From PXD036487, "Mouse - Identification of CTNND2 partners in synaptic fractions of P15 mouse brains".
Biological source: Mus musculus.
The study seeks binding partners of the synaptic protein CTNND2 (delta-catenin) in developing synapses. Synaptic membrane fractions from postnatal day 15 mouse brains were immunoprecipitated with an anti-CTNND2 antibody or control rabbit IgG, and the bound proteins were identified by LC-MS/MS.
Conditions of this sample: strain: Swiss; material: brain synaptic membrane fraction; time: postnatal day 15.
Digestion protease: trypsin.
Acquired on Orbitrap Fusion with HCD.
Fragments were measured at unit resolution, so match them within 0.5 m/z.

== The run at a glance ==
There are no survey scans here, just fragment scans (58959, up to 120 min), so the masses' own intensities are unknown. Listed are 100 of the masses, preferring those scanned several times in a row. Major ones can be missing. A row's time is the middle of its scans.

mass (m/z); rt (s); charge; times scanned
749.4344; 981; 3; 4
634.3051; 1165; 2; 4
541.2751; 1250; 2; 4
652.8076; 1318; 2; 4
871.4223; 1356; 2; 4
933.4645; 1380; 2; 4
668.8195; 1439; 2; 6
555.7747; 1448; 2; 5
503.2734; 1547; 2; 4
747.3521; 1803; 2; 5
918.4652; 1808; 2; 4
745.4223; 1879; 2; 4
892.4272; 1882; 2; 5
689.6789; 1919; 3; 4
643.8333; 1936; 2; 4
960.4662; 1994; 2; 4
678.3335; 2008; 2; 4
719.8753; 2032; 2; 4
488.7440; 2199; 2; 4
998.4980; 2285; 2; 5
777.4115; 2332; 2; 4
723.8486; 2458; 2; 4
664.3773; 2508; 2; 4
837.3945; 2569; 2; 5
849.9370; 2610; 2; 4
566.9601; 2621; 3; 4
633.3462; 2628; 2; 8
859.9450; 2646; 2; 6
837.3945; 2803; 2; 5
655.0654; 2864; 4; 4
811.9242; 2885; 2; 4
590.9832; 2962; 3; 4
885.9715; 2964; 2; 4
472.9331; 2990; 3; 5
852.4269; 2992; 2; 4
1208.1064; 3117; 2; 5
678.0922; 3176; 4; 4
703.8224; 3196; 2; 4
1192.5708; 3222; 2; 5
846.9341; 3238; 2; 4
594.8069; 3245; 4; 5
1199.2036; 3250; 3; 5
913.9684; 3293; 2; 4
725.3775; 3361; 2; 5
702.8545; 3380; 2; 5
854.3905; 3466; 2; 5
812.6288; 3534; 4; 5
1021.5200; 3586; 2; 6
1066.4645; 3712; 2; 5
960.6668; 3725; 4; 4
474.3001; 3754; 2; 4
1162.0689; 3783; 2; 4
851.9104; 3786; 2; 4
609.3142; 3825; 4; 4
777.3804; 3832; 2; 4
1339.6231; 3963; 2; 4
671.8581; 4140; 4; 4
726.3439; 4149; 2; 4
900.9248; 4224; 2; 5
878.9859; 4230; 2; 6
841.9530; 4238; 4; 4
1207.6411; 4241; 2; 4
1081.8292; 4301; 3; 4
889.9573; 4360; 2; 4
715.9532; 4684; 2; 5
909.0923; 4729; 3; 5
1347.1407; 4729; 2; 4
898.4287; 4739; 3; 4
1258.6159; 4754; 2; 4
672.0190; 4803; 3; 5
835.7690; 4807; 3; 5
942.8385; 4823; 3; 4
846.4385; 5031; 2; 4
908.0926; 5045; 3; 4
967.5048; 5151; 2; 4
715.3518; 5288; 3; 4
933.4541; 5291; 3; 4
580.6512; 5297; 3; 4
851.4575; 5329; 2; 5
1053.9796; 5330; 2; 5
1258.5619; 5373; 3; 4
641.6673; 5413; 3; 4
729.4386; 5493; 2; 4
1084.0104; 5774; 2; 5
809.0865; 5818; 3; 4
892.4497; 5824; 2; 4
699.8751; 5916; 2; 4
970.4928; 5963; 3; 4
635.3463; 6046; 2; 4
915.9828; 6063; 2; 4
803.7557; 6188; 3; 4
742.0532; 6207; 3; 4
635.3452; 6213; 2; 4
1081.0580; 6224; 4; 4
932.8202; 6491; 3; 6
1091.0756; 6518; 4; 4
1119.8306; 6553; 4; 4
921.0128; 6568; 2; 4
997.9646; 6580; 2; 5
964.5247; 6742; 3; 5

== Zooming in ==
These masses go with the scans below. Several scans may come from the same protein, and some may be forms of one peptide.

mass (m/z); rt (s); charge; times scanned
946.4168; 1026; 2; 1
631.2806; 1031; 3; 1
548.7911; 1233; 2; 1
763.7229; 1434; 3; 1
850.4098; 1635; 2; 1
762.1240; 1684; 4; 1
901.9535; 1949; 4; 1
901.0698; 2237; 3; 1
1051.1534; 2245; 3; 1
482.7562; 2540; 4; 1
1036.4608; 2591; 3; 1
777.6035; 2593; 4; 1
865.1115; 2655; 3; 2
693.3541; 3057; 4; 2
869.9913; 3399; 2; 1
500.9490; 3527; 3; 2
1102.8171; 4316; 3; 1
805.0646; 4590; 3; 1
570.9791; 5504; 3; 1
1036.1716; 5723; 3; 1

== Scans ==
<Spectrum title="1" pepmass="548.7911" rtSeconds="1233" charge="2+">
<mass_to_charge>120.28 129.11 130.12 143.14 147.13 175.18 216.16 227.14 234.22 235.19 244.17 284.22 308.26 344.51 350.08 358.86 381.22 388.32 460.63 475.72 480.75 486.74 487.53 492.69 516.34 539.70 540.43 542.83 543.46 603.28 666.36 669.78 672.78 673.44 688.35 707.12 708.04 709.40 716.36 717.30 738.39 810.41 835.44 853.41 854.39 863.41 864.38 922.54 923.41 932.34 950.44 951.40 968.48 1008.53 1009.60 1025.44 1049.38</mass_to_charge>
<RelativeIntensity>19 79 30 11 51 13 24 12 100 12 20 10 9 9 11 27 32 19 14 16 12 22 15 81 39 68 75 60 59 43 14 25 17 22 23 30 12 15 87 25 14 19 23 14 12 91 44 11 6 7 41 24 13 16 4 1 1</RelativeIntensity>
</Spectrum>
Top hit: SRGSTNLFSK (99%)
Explained peaks:
129.11,y_1-H2O
147.13,y_1
216.16,a_2 or y_2-H2O
227.14,b_2-NH3
234.22,y_2
244.17,b_2
284.22,b_3-NH3
358.86,b_7(2+)
381.22,y_3
388.32,b_4
475.72,b_9(2+)
539.70,prec-H2O(2+)
603.28,b_6
688.35,a_7
709.40,y_6
716.36,b_7
717.30,b_7 M+1
835.44,y_8-H2O or a_8
853.41,y_8
863.41,b_8
864.38,b_8 M+1
932.34,b_9-H2O
950.44,b_9
951.40,b_9 M+1

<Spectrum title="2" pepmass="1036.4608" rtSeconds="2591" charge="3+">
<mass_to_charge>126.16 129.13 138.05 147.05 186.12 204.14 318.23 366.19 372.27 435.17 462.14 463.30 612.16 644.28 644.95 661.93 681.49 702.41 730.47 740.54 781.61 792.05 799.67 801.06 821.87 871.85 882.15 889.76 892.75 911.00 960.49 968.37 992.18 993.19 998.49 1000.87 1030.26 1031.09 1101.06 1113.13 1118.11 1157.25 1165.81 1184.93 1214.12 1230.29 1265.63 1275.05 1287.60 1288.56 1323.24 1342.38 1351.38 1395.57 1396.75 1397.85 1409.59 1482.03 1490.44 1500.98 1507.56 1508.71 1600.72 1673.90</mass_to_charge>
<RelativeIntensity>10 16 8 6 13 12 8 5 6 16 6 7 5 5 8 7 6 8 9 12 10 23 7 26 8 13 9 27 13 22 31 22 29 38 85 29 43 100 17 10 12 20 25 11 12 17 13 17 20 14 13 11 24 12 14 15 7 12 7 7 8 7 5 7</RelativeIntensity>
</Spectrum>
Top hit: DYKELEEEHNGYPSEAEADQALRDGNK (90%)
Explained peaks:
129.13,y_1-H2O
147.05,y_1
204.14,b_3(2+)
318.23,y_3
702.41,y_6
792.05,y_15-H2O(2+)
801.06,y_15(2+)
892.75,b_23(3+)
911.00,b_15(2+) or y_17(2+)
968.37,y_18(2+)
998.49,y_26(3+) or y_9-H2O
1030.26,prec-H2O(3+)
1101.06,y_20(2+)
1165.81,y_21(2+)
1230.29,y_22(2+)
1287.60,y_12 or b_10
1351.38,y_24(2+)
1395.57,b_24(2+)
1507.56,b_12
1508.71,b_12 M+1
1600.72,y_15
1673.90,b_14-H2O

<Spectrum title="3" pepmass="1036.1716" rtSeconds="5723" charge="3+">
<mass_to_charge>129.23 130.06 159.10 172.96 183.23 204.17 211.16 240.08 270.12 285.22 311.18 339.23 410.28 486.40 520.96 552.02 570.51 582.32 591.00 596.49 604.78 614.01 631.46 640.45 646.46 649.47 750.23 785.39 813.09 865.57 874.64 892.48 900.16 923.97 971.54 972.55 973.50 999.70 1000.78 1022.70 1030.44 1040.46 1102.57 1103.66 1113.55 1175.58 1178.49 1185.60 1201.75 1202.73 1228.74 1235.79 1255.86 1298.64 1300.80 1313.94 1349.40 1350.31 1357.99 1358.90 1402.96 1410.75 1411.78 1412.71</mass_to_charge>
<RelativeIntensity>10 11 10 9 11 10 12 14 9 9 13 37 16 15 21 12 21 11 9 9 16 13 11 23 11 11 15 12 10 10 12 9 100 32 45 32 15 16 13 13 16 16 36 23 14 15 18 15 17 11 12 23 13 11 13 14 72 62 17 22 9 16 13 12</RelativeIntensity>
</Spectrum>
Top hit: (pyro)-QQVAPMDDETGKELVLALYDYQEKSPR (90%)
Explained peaks:
240.08,b_2
311.18,a_3
339.23,b_3
410.28,b_4
813.09,b_15(2+)
900.16,y_23(3+)
1022.70,y_8
1030.44,prec-H2O(3+)
1185.60,y_9
1298.64,y_10
1300.80,y_22(2+)
1349.40,y_23(2+)

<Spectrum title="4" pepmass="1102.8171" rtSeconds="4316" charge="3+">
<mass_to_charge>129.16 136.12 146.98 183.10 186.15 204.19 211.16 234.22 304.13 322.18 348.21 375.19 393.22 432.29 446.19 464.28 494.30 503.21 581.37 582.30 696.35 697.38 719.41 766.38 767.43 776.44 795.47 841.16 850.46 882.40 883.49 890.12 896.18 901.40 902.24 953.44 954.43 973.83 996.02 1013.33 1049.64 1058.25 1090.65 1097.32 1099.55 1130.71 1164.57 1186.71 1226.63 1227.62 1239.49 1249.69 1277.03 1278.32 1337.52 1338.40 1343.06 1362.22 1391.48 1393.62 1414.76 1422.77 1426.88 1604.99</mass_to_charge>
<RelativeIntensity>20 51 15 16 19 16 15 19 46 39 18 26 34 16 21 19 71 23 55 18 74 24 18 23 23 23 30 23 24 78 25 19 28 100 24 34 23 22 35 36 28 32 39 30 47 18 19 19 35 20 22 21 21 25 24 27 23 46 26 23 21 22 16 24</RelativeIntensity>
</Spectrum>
Top hit: unidentified

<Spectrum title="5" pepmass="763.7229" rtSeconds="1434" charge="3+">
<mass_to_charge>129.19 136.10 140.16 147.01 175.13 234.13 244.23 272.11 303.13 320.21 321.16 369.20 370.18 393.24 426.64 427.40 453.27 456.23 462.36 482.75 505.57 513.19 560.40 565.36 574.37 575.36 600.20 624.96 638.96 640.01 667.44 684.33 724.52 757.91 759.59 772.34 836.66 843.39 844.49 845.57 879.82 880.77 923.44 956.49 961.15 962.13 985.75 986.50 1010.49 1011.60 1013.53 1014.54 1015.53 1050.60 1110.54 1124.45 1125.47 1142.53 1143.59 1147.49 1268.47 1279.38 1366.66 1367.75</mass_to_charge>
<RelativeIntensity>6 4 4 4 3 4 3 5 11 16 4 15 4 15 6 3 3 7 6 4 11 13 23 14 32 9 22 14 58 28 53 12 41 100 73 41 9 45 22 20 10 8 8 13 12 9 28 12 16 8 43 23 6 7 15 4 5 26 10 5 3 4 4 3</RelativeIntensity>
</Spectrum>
Top hit: YRPLHNAASHEGLAATSGSPPR (99%)
Explained peaks:
175.13,y_1
272.11,y_2
303.13,b_2-NH3
320.21,b_2
369.20,y_3
370.18,y_3 M+1
456.23,y_4
462.36,b_8(2+)
513.19,y_5
574.37,b_10(2+)
600.20,y_6
624.96,y_19(3+)
638.96,b_11(2+)
667.44,b_12(2+) or b_5
684.33,y_7-NH3 or y_14(2+)
757.91,prec-H2O(3+)
759.59,b_14(2+)
772.34,y_8
836.66,b_16-H2O(2+)
843.39,y_9
844.49,y_9 M+1
923.44,b_8
956.49,y_10
961.15,b_19(2+)
985.75,y_20(2+)
1010.49,b_9
1011.60,b_9 M+1
1013.53,y_11
1014.54,y_11 M+1
1124.45,y_12-H2O
1125.47,y_12-NH3
1142.53,y_12
1143.59,y_12 M+1
1147.49,b_10
1366.66,y_14
1367.75,y_14 M+1

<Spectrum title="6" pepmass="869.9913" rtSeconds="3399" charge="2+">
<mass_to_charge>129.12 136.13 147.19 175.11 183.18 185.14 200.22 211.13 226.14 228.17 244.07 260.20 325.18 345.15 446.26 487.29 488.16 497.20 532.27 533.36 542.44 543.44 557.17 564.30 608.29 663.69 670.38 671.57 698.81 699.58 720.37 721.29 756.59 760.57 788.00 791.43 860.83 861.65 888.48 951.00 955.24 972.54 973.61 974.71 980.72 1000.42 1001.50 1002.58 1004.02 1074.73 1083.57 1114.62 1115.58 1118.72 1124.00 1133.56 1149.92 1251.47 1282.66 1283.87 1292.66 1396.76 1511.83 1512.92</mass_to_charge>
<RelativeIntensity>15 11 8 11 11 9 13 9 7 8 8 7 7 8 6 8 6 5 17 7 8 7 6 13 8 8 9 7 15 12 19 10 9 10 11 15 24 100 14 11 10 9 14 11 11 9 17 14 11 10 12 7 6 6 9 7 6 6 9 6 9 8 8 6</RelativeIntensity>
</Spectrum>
Top hit: QVDGPQLLQLDGSKLK (99%)
Explained peaks:
129.12,y_1-H2O
147.19,y_1
200.22,a_2
211.13,b_2-NH3
228.17,b_2
260.20,y_2
325.18,b_3-H2O
497.20,b_5
532.27,y_5
533.36,y_5 M+1
608.29,b_6-NH3
670.38,y_12(2+)
698.81,y_13(2+)
720.37,b_7-H2O
756.59,y_14(2+)
760.57,y_7
860.83,prec-H2O(2+)
888.48,y_8
1001.50,y_9
1002.58,y_9 M+1
1114.62,y_10
1115.58,y_10 M+1
1396.76,y_13
1511.83,y_14
1512.92,y_14 M+1

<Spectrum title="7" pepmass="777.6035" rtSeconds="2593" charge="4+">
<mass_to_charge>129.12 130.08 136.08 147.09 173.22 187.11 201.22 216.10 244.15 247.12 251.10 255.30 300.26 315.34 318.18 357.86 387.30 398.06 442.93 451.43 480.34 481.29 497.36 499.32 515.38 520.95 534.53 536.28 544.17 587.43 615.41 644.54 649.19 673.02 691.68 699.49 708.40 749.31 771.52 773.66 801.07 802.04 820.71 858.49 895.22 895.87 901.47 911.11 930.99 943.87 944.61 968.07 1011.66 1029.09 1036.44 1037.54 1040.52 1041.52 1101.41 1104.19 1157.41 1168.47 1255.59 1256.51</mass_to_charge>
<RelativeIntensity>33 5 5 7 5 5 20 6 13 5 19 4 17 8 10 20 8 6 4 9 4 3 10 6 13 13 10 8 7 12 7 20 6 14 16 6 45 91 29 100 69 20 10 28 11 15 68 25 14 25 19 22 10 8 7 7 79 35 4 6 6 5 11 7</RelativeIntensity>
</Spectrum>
Same neutral mass as scan 2, in a different charge state and at about the same time. Recurring here: that scan's y_1, y_3, y_15(2+) and y_18(2+).
Top hit: DYKELEEEHNGYPSEAEADQALRDGNK (99%)
Explained peaks:
129.12,y_1-H2O
136.08,imm. Y
147.09,y_1
244.15,y_2-NH3
251.10,a_2
300.26,y_3-H2O
318.18,y_3
387.30,y_7(2+)
451.43,y_8(2+)
534.53,y_15(3+)
536.28,b_4
587.43,b_9(2+)
644.54,b_10(2+) or y_12(2+)
649.19,b_5
673.02,b_11(2+)
691.68,y_19(3+)
708.40,y_13(2+)
801.07,y_15(2+)
820.71,y_22(3+)
858.49,y_23(3+)
901.47,y_8
911.11,y_17(2+) or b_15(2+)
930.99,b_24(3+)
943.87,y_25(3+) or b_25-H2O(3+)
968.07,y_18(2+)
1104.19,b_19(2+)

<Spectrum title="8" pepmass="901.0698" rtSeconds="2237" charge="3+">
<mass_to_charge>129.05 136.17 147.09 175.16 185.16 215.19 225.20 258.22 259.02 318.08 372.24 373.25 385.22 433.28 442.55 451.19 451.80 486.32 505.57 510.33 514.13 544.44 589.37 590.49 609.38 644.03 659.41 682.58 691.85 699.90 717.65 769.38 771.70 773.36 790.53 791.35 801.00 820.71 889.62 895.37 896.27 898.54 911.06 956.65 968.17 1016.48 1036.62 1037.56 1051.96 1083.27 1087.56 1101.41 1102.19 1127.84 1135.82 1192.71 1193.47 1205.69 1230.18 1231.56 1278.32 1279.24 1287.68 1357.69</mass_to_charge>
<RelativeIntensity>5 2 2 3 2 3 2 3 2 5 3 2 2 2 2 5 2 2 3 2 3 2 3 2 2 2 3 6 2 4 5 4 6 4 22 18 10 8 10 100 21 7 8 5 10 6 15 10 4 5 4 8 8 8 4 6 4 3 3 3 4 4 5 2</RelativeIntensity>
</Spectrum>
Against scan 2, the neutral mass is about 406.17 Da lighter. Recurring here: that scan's y_1, y_3, y_15(2+), y_18(2+) and y_22(2+). Moved by the same mass, divided by the ion's charge: scan 2's b_12 to 1101.41 (b_9 here), b_24(2+) to 1192.71 (b_21(2+) here).
Top hit: ELEEEHNGYPSEAEADQALRDGNK (99%)
Explained peaks:
129.05,y_1-H2O
136.17,imm. Y
147.09,y_1
215.19,a_2
318.08,y_3
372.24,b_3
433.28,y_4
451.19,y_8(2+)
544.44,y_10(2+)
589.37,y_5
773.36,y_7
801.00,y_15(2+)
895.37,prec-H2O(3+)
911.06,y_17(2+)
968.17,y_18(2+)
1016.48,y_9
1036.62,y_19(2+)
1087.56,y_10
1101.41,b_9
1192.71,b_21(2+)
1230.18,y_22(2+)
1287.68,y_12

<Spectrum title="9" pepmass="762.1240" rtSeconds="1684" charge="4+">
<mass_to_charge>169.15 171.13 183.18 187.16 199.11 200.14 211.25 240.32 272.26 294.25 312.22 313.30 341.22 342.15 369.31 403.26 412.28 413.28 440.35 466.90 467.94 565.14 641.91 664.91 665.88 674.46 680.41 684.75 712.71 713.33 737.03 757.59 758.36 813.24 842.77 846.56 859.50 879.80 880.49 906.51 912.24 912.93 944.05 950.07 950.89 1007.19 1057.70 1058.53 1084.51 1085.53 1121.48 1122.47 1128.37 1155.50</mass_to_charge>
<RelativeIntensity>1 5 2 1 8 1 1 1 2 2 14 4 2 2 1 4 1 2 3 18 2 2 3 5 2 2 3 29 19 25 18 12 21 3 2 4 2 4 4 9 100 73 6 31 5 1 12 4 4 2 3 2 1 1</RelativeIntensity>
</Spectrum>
Top hit: TPLPTVNERDTENHISHGDGRQEVTSR (90%)
Explained peaks:
171.13,a_2
199.11,b_2
312.22,b_3
466.90,y_8(2+)
565.14,y_15(3+)
664.91,y_12(2+)
712.71,y_13-H2O(2+) or y_13-NH3(2+)
757.59,prec-H2O(4+)
859.50,b_15(2+)
879.80,y_23(3+)
906.51,y_24-H2O(3+) or y_24-NH3(3+)
912.24,y_24(3+)
950.07,y_25(3+)
1057.70,b_19(2+)

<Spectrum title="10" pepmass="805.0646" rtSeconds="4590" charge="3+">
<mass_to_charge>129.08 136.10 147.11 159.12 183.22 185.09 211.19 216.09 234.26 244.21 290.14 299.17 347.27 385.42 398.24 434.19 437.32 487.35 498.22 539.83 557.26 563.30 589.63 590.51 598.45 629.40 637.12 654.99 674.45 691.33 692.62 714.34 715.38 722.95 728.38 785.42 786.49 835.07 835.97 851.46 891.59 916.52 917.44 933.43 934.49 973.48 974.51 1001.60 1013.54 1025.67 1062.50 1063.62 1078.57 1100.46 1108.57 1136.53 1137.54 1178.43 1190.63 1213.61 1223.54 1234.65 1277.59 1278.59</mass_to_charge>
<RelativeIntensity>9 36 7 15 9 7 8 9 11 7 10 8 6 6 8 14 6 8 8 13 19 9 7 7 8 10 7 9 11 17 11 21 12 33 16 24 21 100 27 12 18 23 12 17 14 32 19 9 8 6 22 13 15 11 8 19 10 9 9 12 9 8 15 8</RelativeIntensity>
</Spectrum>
Top hit: RIDIMVGMGYSQEEIQESLSK (99%)
Explained peaks:
129.08,a_1 or y_1-H2O
136.10,imm. Y
147.11,y_1
216.09,y_2-H2O
234.26,y_2
347.27,y_3
434.19,y_4
487.35,b_9(2+)
498.22,b_4
563.30,y_5
629.40,b_5
691.33,y_6
728.38,b_6
785.42,b_7
916.52,b_8
917.44,b_8 M+1
933.43,y_8
973.48,b_9
974.51,b_9 M+1
1062.50,y_9
1063.62,y_9 M+1
1136.53,b_10
1137.54,b_10 M+1
1190.63,y_10
1223.54,b_11
1277.59,y_11
1278.59,y_11 M+1

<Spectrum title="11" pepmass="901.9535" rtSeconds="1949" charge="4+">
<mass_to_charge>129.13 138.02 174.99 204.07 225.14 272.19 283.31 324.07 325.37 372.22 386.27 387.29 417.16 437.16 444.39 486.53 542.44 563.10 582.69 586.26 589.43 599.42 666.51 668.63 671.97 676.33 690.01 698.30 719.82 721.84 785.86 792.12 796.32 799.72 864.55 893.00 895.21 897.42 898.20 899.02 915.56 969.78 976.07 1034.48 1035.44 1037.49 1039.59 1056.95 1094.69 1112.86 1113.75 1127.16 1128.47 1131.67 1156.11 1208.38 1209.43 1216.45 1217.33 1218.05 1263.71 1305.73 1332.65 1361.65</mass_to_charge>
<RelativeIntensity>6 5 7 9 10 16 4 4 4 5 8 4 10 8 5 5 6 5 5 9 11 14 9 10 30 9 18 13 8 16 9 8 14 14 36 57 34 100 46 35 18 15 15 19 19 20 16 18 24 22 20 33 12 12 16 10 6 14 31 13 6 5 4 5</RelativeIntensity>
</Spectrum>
Top hit: HSVIQNGKENSAIPDERTPVASTHSISSATTPDR picked at isotope +2 (98%)
Explained peaks:
174.99,y_1
225.14,b_2
272.19,y_2-H2O
283.31,b_5(2+)
324.07,b_3
437.16,b_4
586.26,y_11(2+)
589.43,y_5
671.97,y_19(3+)
690.01,b_13(2+)
796.32,b_15(2+)
864.55,b_8 or y_17(2+)
1034.48,y_10
1037.49,b_19(2+)
1112.86,y_21(2+)
1127.16,y_32(3+)
1156.11,y_33(3+)
1216.45,b_23(2+)
1305.73,y_25(2+)

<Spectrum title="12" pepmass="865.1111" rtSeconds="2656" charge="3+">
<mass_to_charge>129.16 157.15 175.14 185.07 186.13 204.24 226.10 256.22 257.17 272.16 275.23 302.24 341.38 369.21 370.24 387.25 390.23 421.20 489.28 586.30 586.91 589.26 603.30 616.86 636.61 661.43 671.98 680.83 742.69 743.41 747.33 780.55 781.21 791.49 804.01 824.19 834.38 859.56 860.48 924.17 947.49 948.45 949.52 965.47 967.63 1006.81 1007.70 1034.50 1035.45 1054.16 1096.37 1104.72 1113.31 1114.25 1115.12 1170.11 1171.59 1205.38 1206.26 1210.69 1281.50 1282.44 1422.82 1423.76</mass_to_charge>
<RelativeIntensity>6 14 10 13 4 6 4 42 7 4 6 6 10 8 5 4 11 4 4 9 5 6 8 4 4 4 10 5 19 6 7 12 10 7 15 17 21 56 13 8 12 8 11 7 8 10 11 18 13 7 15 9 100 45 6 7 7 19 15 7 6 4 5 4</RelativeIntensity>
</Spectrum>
Top hit: AIAIPDERTPVASTHSISSATTPDR (99%)
Explained peaks:
157.15,a_2 or y_1-H2O
175.14,y_1
185.07,b_2
256.22,b_3
272.16,y_2-H2O
369.21,b_4
387.25,y_3
586.30,y_11(2+)
589.26,y_5
661.43,b_13(2+)
671.98,y_19(3+) or y_13-NH3(2+)
742.69,y_21(3+)
747.33,y_7
780.55,b_15(2+)
804.01,y_23(3+)
824.19,b_16(2+)
834.38,y_8
924.17,b_18(2+)
947.49,y_9
948.45,y_9 M+1
949.52,b_9-H2O
967.63,b_19(2+) or b_9
1006.81,y_19(2+)
1034.50,y_10
1035.45,y_10 M+1
1113.31,y_21(2+)
1171.59,y_11
1205.38,y_23(2+)
1422.82,b_14
1423.76,b_14 M+1

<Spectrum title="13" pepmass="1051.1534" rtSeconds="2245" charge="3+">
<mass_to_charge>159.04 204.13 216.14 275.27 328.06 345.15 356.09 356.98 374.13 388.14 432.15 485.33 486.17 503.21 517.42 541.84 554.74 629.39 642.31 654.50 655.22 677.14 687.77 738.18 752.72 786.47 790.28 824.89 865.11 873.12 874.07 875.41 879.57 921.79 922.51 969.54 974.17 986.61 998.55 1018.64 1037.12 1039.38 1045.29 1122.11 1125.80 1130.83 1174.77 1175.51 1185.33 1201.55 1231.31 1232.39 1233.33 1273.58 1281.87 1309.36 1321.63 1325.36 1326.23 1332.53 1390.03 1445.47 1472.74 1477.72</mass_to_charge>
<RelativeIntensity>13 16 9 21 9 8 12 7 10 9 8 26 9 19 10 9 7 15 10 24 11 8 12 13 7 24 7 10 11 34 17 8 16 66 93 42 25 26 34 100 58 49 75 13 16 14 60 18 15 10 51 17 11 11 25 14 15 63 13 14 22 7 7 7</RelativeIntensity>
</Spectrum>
Top hit: SASQESTLSDDSTPPSSS(ph)PKIPGGPRQETK (75%); else SASQESTLSDDSTPPSS(ph)SPKIPGGPRQETK (10%)
Same sequence; the site is what is uncertain.
Explained peaks, assuming the first:
159.04,b_2
356.09,b_4-H2O
374.13,b_4
485.33,y_9(2+) or b_5-H2O
503.21,b_5
541.84,y_10(2+)
654.50,y_12(2+)
738.18,y_13(2+)
752.72,b_15(2+)
824.89,y_15(2+)
873.12,y_17-H3PO4(2+) or y_16(2+)
921.79,y_17(2+)
969.54,y_9
986.61,b_20-H3PO4(2+)
998.55,y_28(3+)
1018.64,prec-H3PO4(3+)
1045.29,prec-H2O(3+)
1122.11,y_21-H2O(2+)
1125.80,y_22-H3PO4(2+)
1130.83,y_21(2+)
1174.77,y_22(2+)
1231.31,y_23(2+)
1281.87,y_24(2+)
1309.36,b_13
1325.36,y_25(2+)
1390.03,y_26(2+)

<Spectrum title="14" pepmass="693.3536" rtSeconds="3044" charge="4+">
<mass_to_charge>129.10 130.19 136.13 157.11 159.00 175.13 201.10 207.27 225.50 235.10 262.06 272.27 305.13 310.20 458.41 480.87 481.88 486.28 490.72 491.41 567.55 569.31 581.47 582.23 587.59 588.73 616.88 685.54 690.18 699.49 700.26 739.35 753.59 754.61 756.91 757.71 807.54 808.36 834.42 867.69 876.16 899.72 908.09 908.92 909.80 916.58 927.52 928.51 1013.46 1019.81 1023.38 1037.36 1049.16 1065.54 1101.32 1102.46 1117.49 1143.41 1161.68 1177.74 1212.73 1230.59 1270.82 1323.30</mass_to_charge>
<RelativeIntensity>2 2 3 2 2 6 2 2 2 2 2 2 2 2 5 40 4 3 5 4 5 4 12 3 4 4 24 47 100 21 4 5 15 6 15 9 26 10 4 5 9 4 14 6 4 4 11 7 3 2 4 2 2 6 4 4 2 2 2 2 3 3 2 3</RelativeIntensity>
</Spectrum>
Top hit: EAALRGTAEDCLPIGEDLRMGSPQLK (45%)
Explained peaks:
201.10,b_2
685.54,y_19-H2O(3+)
699.49,b_7
753.59,b_8-NH3
754.61,b_8-NH3 M+1
756.91,b_22-H2O(3+)
916.58,y_8
927.52,y_17-H2O(2+)
1117.49,b_11
1230.59,b_12

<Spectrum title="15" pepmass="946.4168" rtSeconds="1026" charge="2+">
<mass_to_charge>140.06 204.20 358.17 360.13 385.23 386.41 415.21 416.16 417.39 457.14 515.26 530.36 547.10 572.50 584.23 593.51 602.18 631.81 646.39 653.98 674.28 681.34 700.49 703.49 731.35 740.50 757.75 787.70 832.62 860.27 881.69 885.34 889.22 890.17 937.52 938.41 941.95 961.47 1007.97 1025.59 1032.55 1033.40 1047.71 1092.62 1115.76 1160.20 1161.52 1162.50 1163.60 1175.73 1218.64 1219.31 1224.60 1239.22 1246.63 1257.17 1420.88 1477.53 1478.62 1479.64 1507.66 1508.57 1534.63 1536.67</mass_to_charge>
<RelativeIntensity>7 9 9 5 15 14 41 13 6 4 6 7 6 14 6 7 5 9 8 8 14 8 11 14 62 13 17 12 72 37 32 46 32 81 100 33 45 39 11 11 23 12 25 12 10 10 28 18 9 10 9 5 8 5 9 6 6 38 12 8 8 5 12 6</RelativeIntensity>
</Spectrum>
Top hit: LRDSASSAEDGEGSDGPGGK (98%)
Explained peaks:
204.20,y_2
358.17,y_4
385.23,b_3
415.21,y_5
416.16,y_5 M+1
515.26,a_5
530.36,y_6
602.18,a_6
631.81,y_14(2+)
674.28,y_8
860.27,y_10
890.17,y_19(2+)
937.52,prec-H2O(2+)
1032.55,b_10
1033.40,b_10 M+1
1218.64,b_12
1477.53,b_15
1478.62,b_15 M+1
1507.66,y_17
1508.57,y_17 M+1
1534.63,b_16

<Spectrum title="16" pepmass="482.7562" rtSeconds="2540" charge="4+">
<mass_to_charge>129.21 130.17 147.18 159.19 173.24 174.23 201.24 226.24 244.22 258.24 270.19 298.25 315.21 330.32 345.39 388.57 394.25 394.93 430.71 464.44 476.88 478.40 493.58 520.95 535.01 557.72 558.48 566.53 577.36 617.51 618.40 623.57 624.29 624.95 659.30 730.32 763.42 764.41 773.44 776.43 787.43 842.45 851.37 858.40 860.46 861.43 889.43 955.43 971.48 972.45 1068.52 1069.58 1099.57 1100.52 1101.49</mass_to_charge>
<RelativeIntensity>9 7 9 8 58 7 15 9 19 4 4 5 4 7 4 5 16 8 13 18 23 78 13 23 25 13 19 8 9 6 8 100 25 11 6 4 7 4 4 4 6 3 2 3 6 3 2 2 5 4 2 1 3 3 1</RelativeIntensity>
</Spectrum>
Top hit: RYSDHAGPAIPSVVAYPK (98%)
Explained peaks:
129.21,a_1 or y_1-H2O
147.18,y_1
226.24,y_2-H2O
244.22,y_2
330.32,b_5(2+)
394.25,b_7(2+)
430.71,y_8(2+)
478.40,y_4 or b_9(2+)
535.01,b_10(2+)
577.36,y_5
659.30,b_5
730.32,b_6
763.42,y_7
764.41,y_7 M+1
787.43,b_7
842.45,y_8-H2O
860.46,y_8
861.43,y_8 M+1
955.43,b_9
1068.52,b_10
1069.58,b_10 M+1

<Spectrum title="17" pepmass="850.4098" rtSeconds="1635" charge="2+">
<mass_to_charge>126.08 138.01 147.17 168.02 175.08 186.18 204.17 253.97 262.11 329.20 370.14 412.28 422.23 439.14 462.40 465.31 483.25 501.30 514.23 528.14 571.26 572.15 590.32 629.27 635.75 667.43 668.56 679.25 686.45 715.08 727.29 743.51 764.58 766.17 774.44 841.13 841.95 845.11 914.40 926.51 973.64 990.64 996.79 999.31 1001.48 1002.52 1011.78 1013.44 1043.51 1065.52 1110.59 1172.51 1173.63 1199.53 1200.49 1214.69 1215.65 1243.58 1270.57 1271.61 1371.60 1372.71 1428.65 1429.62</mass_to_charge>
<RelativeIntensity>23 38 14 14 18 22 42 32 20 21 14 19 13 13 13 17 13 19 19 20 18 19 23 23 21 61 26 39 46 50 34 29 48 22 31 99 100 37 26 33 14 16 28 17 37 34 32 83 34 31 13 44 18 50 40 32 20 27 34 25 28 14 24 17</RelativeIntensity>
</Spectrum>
Top hit: AGSITAWSAQHQAESR (99%)
Explained peaks:
175.08,y_1
262.11,y_2
329.20,b_4
412.28,b_5-H2O
462.40,y_4
483.25,b_6-H2O
501.30,b_6
590.32,y_5
635.75,y_11(2+)
686.45,y_12(2+)
727.29,y_6
774.44,b_8
841.13,prec-H2O(2+)
926.51,y_8
1013.44,y_9
1110.59,b_11
1199.53,y_10
1200.49,y_10 M+1
1270.57,y_11
1271.61,y_11 M+1
1371.60,y_12
1372.71,y_12 M+1

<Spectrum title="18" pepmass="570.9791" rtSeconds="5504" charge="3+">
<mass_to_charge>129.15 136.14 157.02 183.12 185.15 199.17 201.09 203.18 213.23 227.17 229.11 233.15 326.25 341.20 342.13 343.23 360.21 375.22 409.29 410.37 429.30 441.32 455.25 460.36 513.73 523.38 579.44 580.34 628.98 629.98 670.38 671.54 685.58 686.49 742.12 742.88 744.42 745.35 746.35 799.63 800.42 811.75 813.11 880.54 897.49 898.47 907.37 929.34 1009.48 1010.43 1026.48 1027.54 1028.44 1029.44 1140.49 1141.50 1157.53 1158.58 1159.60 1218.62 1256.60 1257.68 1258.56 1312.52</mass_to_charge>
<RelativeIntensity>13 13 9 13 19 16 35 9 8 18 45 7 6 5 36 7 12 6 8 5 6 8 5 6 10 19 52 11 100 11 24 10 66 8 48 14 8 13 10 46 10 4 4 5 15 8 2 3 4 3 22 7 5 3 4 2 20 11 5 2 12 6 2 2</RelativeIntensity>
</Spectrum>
Top hit: LDLLVMENLFYGRK (99%)
Explained peaks:
129.15,y_1-H2O
136.14,imm. Y
201.09,a_2
229.11,b_2
342.13,b_3
360.21,y_3
455.25,b_4
513.73,y_8(2+)
523.38,y_4
579.44,y_9(2+)
628.98,y_10(2+)
670.38,y_5
671.54,y_5 M+1
685.58,y_11(2+)
742.12,y_12(2+)
799.63,y_13(2+)
880.54,y_7-NH3
897.49,y_7
898.47,y_7 M+1
1009.48,y_8-NH3
1010.43,y_8-NH3 M+1
1026.48,y_8
1027.54,y_8 M+1
1140.49,y_9-NH3
1141.50,y_9-NH3 M+1
1157.53,y_9
1158.58,y_9 M+1
1256.60,y_10
1257.68,y_10 M+1

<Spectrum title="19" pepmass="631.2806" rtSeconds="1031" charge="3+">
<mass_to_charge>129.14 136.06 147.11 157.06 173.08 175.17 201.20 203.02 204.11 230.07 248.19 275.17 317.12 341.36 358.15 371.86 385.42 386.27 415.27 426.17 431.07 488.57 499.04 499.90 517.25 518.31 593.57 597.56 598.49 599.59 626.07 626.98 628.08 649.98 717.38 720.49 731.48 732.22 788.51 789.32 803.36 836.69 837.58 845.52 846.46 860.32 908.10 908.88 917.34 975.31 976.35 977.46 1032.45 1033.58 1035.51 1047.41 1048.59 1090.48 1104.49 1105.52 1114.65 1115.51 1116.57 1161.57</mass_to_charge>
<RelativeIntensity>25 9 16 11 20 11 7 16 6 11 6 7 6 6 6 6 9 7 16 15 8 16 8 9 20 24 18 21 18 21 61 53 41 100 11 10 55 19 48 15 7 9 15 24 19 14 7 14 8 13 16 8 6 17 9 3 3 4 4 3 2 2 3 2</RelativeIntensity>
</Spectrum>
The same neutral mass as scan 15, in a different charge state and at about the same time. Recurring here: scan 15's b_3, b_10, y_4, y_5 and y_10.
Top hit: LRDSASSAEDGEGSDGPGGK (99%)
Explained peaks:
129.14,y_1-H2O
147.11,y_1
341.36,y_4-NH3
358.15,y_4
385.42,b_3
415.27,y_5
431.07,y_10(2+)
488.57,y_11(2+)
717.38,b_7
788.51,b_8
789.32,b_8 M+1
803.36,y_9
860.32,y_10
917.34,b_9
975.31,y_11
1032.45,b_10
1104.49,y_12
1105.52,y_12 M+1

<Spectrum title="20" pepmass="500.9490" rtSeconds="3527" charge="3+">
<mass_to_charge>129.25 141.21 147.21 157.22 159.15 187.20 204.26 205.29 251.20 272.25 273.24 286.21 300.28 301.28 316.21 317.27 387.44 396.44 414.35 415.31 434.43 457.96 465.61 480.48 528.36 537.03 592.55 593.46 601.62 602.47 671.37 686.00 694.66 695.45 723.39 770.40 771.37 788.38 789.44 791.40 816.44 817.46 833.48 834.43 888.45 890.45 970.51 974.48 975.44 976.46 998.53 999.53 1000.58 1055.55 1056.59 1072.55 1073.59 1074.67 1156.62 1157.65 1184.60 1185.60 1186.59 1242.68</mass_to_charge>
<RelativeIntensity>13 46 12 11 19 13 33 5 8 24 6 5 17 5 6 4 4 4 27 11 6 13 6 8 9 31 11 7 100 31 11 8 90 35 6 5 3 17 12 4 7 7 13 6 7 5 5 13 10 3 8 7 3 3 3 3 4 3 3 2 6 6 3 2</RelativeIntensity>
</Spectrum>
Top hit: IWELNRFQPIGK (90%); else EGIEALVRGCRGLK (5%)
Another sequence also explains some of the peaks.
Explained peaks, assuming the first:
129.25,y_1-H2O
147.21,y_1
159.15,imm. W
187.20,y_2-NH3
204.26,y_2
300.28,b_2
396.44,y_4-H2O
414.35,y_4
537.03,y_9(2+)
592.55,y_10-H2O(2+) or b_9(2+)
601.62,y_10(2+)
694.66,y_11(2+)
1072.55,y_9

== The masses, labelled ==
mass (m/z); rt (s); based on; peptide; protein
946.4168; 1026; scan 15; LRDSASSAEDGEGSDGPGGK; Samd14
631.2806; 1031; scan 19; LRDSASSAEDGEGSDGPGGK; Samd14
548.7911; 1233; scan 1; SRGSTNLFSK; Mark3
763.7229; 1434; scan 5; YRPLHNAASHEGLAATSGSPPR; Samd14
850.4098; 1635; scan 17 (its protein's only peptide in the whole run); AGSITAWSAQHQAESR; RIKEN cDNA B630019K06 gene (Q7TNS5) (rests on one peptide)
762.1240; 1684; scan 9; TPLPTVNERDTENHISHGDGRQEVTSR; Mark3
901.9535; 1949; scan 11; HSVIQNGKENSAIPDERTPVASTHSISSATTPDR picked at isotope +2; Mark3
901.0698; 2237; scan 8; ELEEEHNGYPSEAEADQALRDGNK; Mtmr1
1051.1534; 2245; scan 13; SASQESTLSDDSTPPSSS(ph)PKIPGGPRQETK (site uncertain); Samd14
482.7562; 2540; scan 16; RYSDHAGPAIPSVVAYPK; Mark3
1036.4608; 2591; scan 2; DYKELEEEHNGYPSEAEADQALRDGNK; Mtmr1
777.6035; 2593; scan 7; DYKELEEEHNGYPSEAEADQALRDGNK; Mtmr1
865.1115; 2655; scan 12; AIAIPDERTPVASTHSISSATTPDR; a variant or close relative of Mark3
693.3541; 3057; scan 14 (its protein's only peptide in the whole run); EAALRGTAEDCLPIGEDLRMGSPQLK (only a guess); Cep68, if the peptide is right (rests on one peptide)
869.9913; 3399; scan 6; QVDGPQLLQLDGSKLK; Samd14
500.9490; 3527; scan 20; IWELNRFQPIGK; -
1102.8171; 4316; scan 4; no label; -
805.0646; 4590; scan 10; RIDIMVGMGYSQEEIQESLSK; Mark3
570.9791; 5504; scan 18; LDLLVMENLFYGRK; Pikfyve
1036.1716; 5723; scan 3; (pyro)-QQVAPMDDETGKELVLALYDYQEKSPR; Sptan1

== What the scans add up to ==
- Scans 1, 9, 10, 11, 12 and 16: 6 peptides of MAP/microtubule affinity-regulating kinase 3 (Mark3, Q03141) or of its close relatives.
- Scans 2, 7 and 8: 2 peptides of phosphatidylinositol-3,5-bisphosphate 3-phosphatase (Mtmr1, F6T9H9). These scans cover residues 79-105 of its 309 residues.
- Scans 5, 6, 13, 15 and 19: 4 peptides of Sterile alpha motif domain-containing protein 14 (Samd14, Q8K070). These scans cover residues 51-70, 122-143, 271-300 and 351-366 of its 417 residues.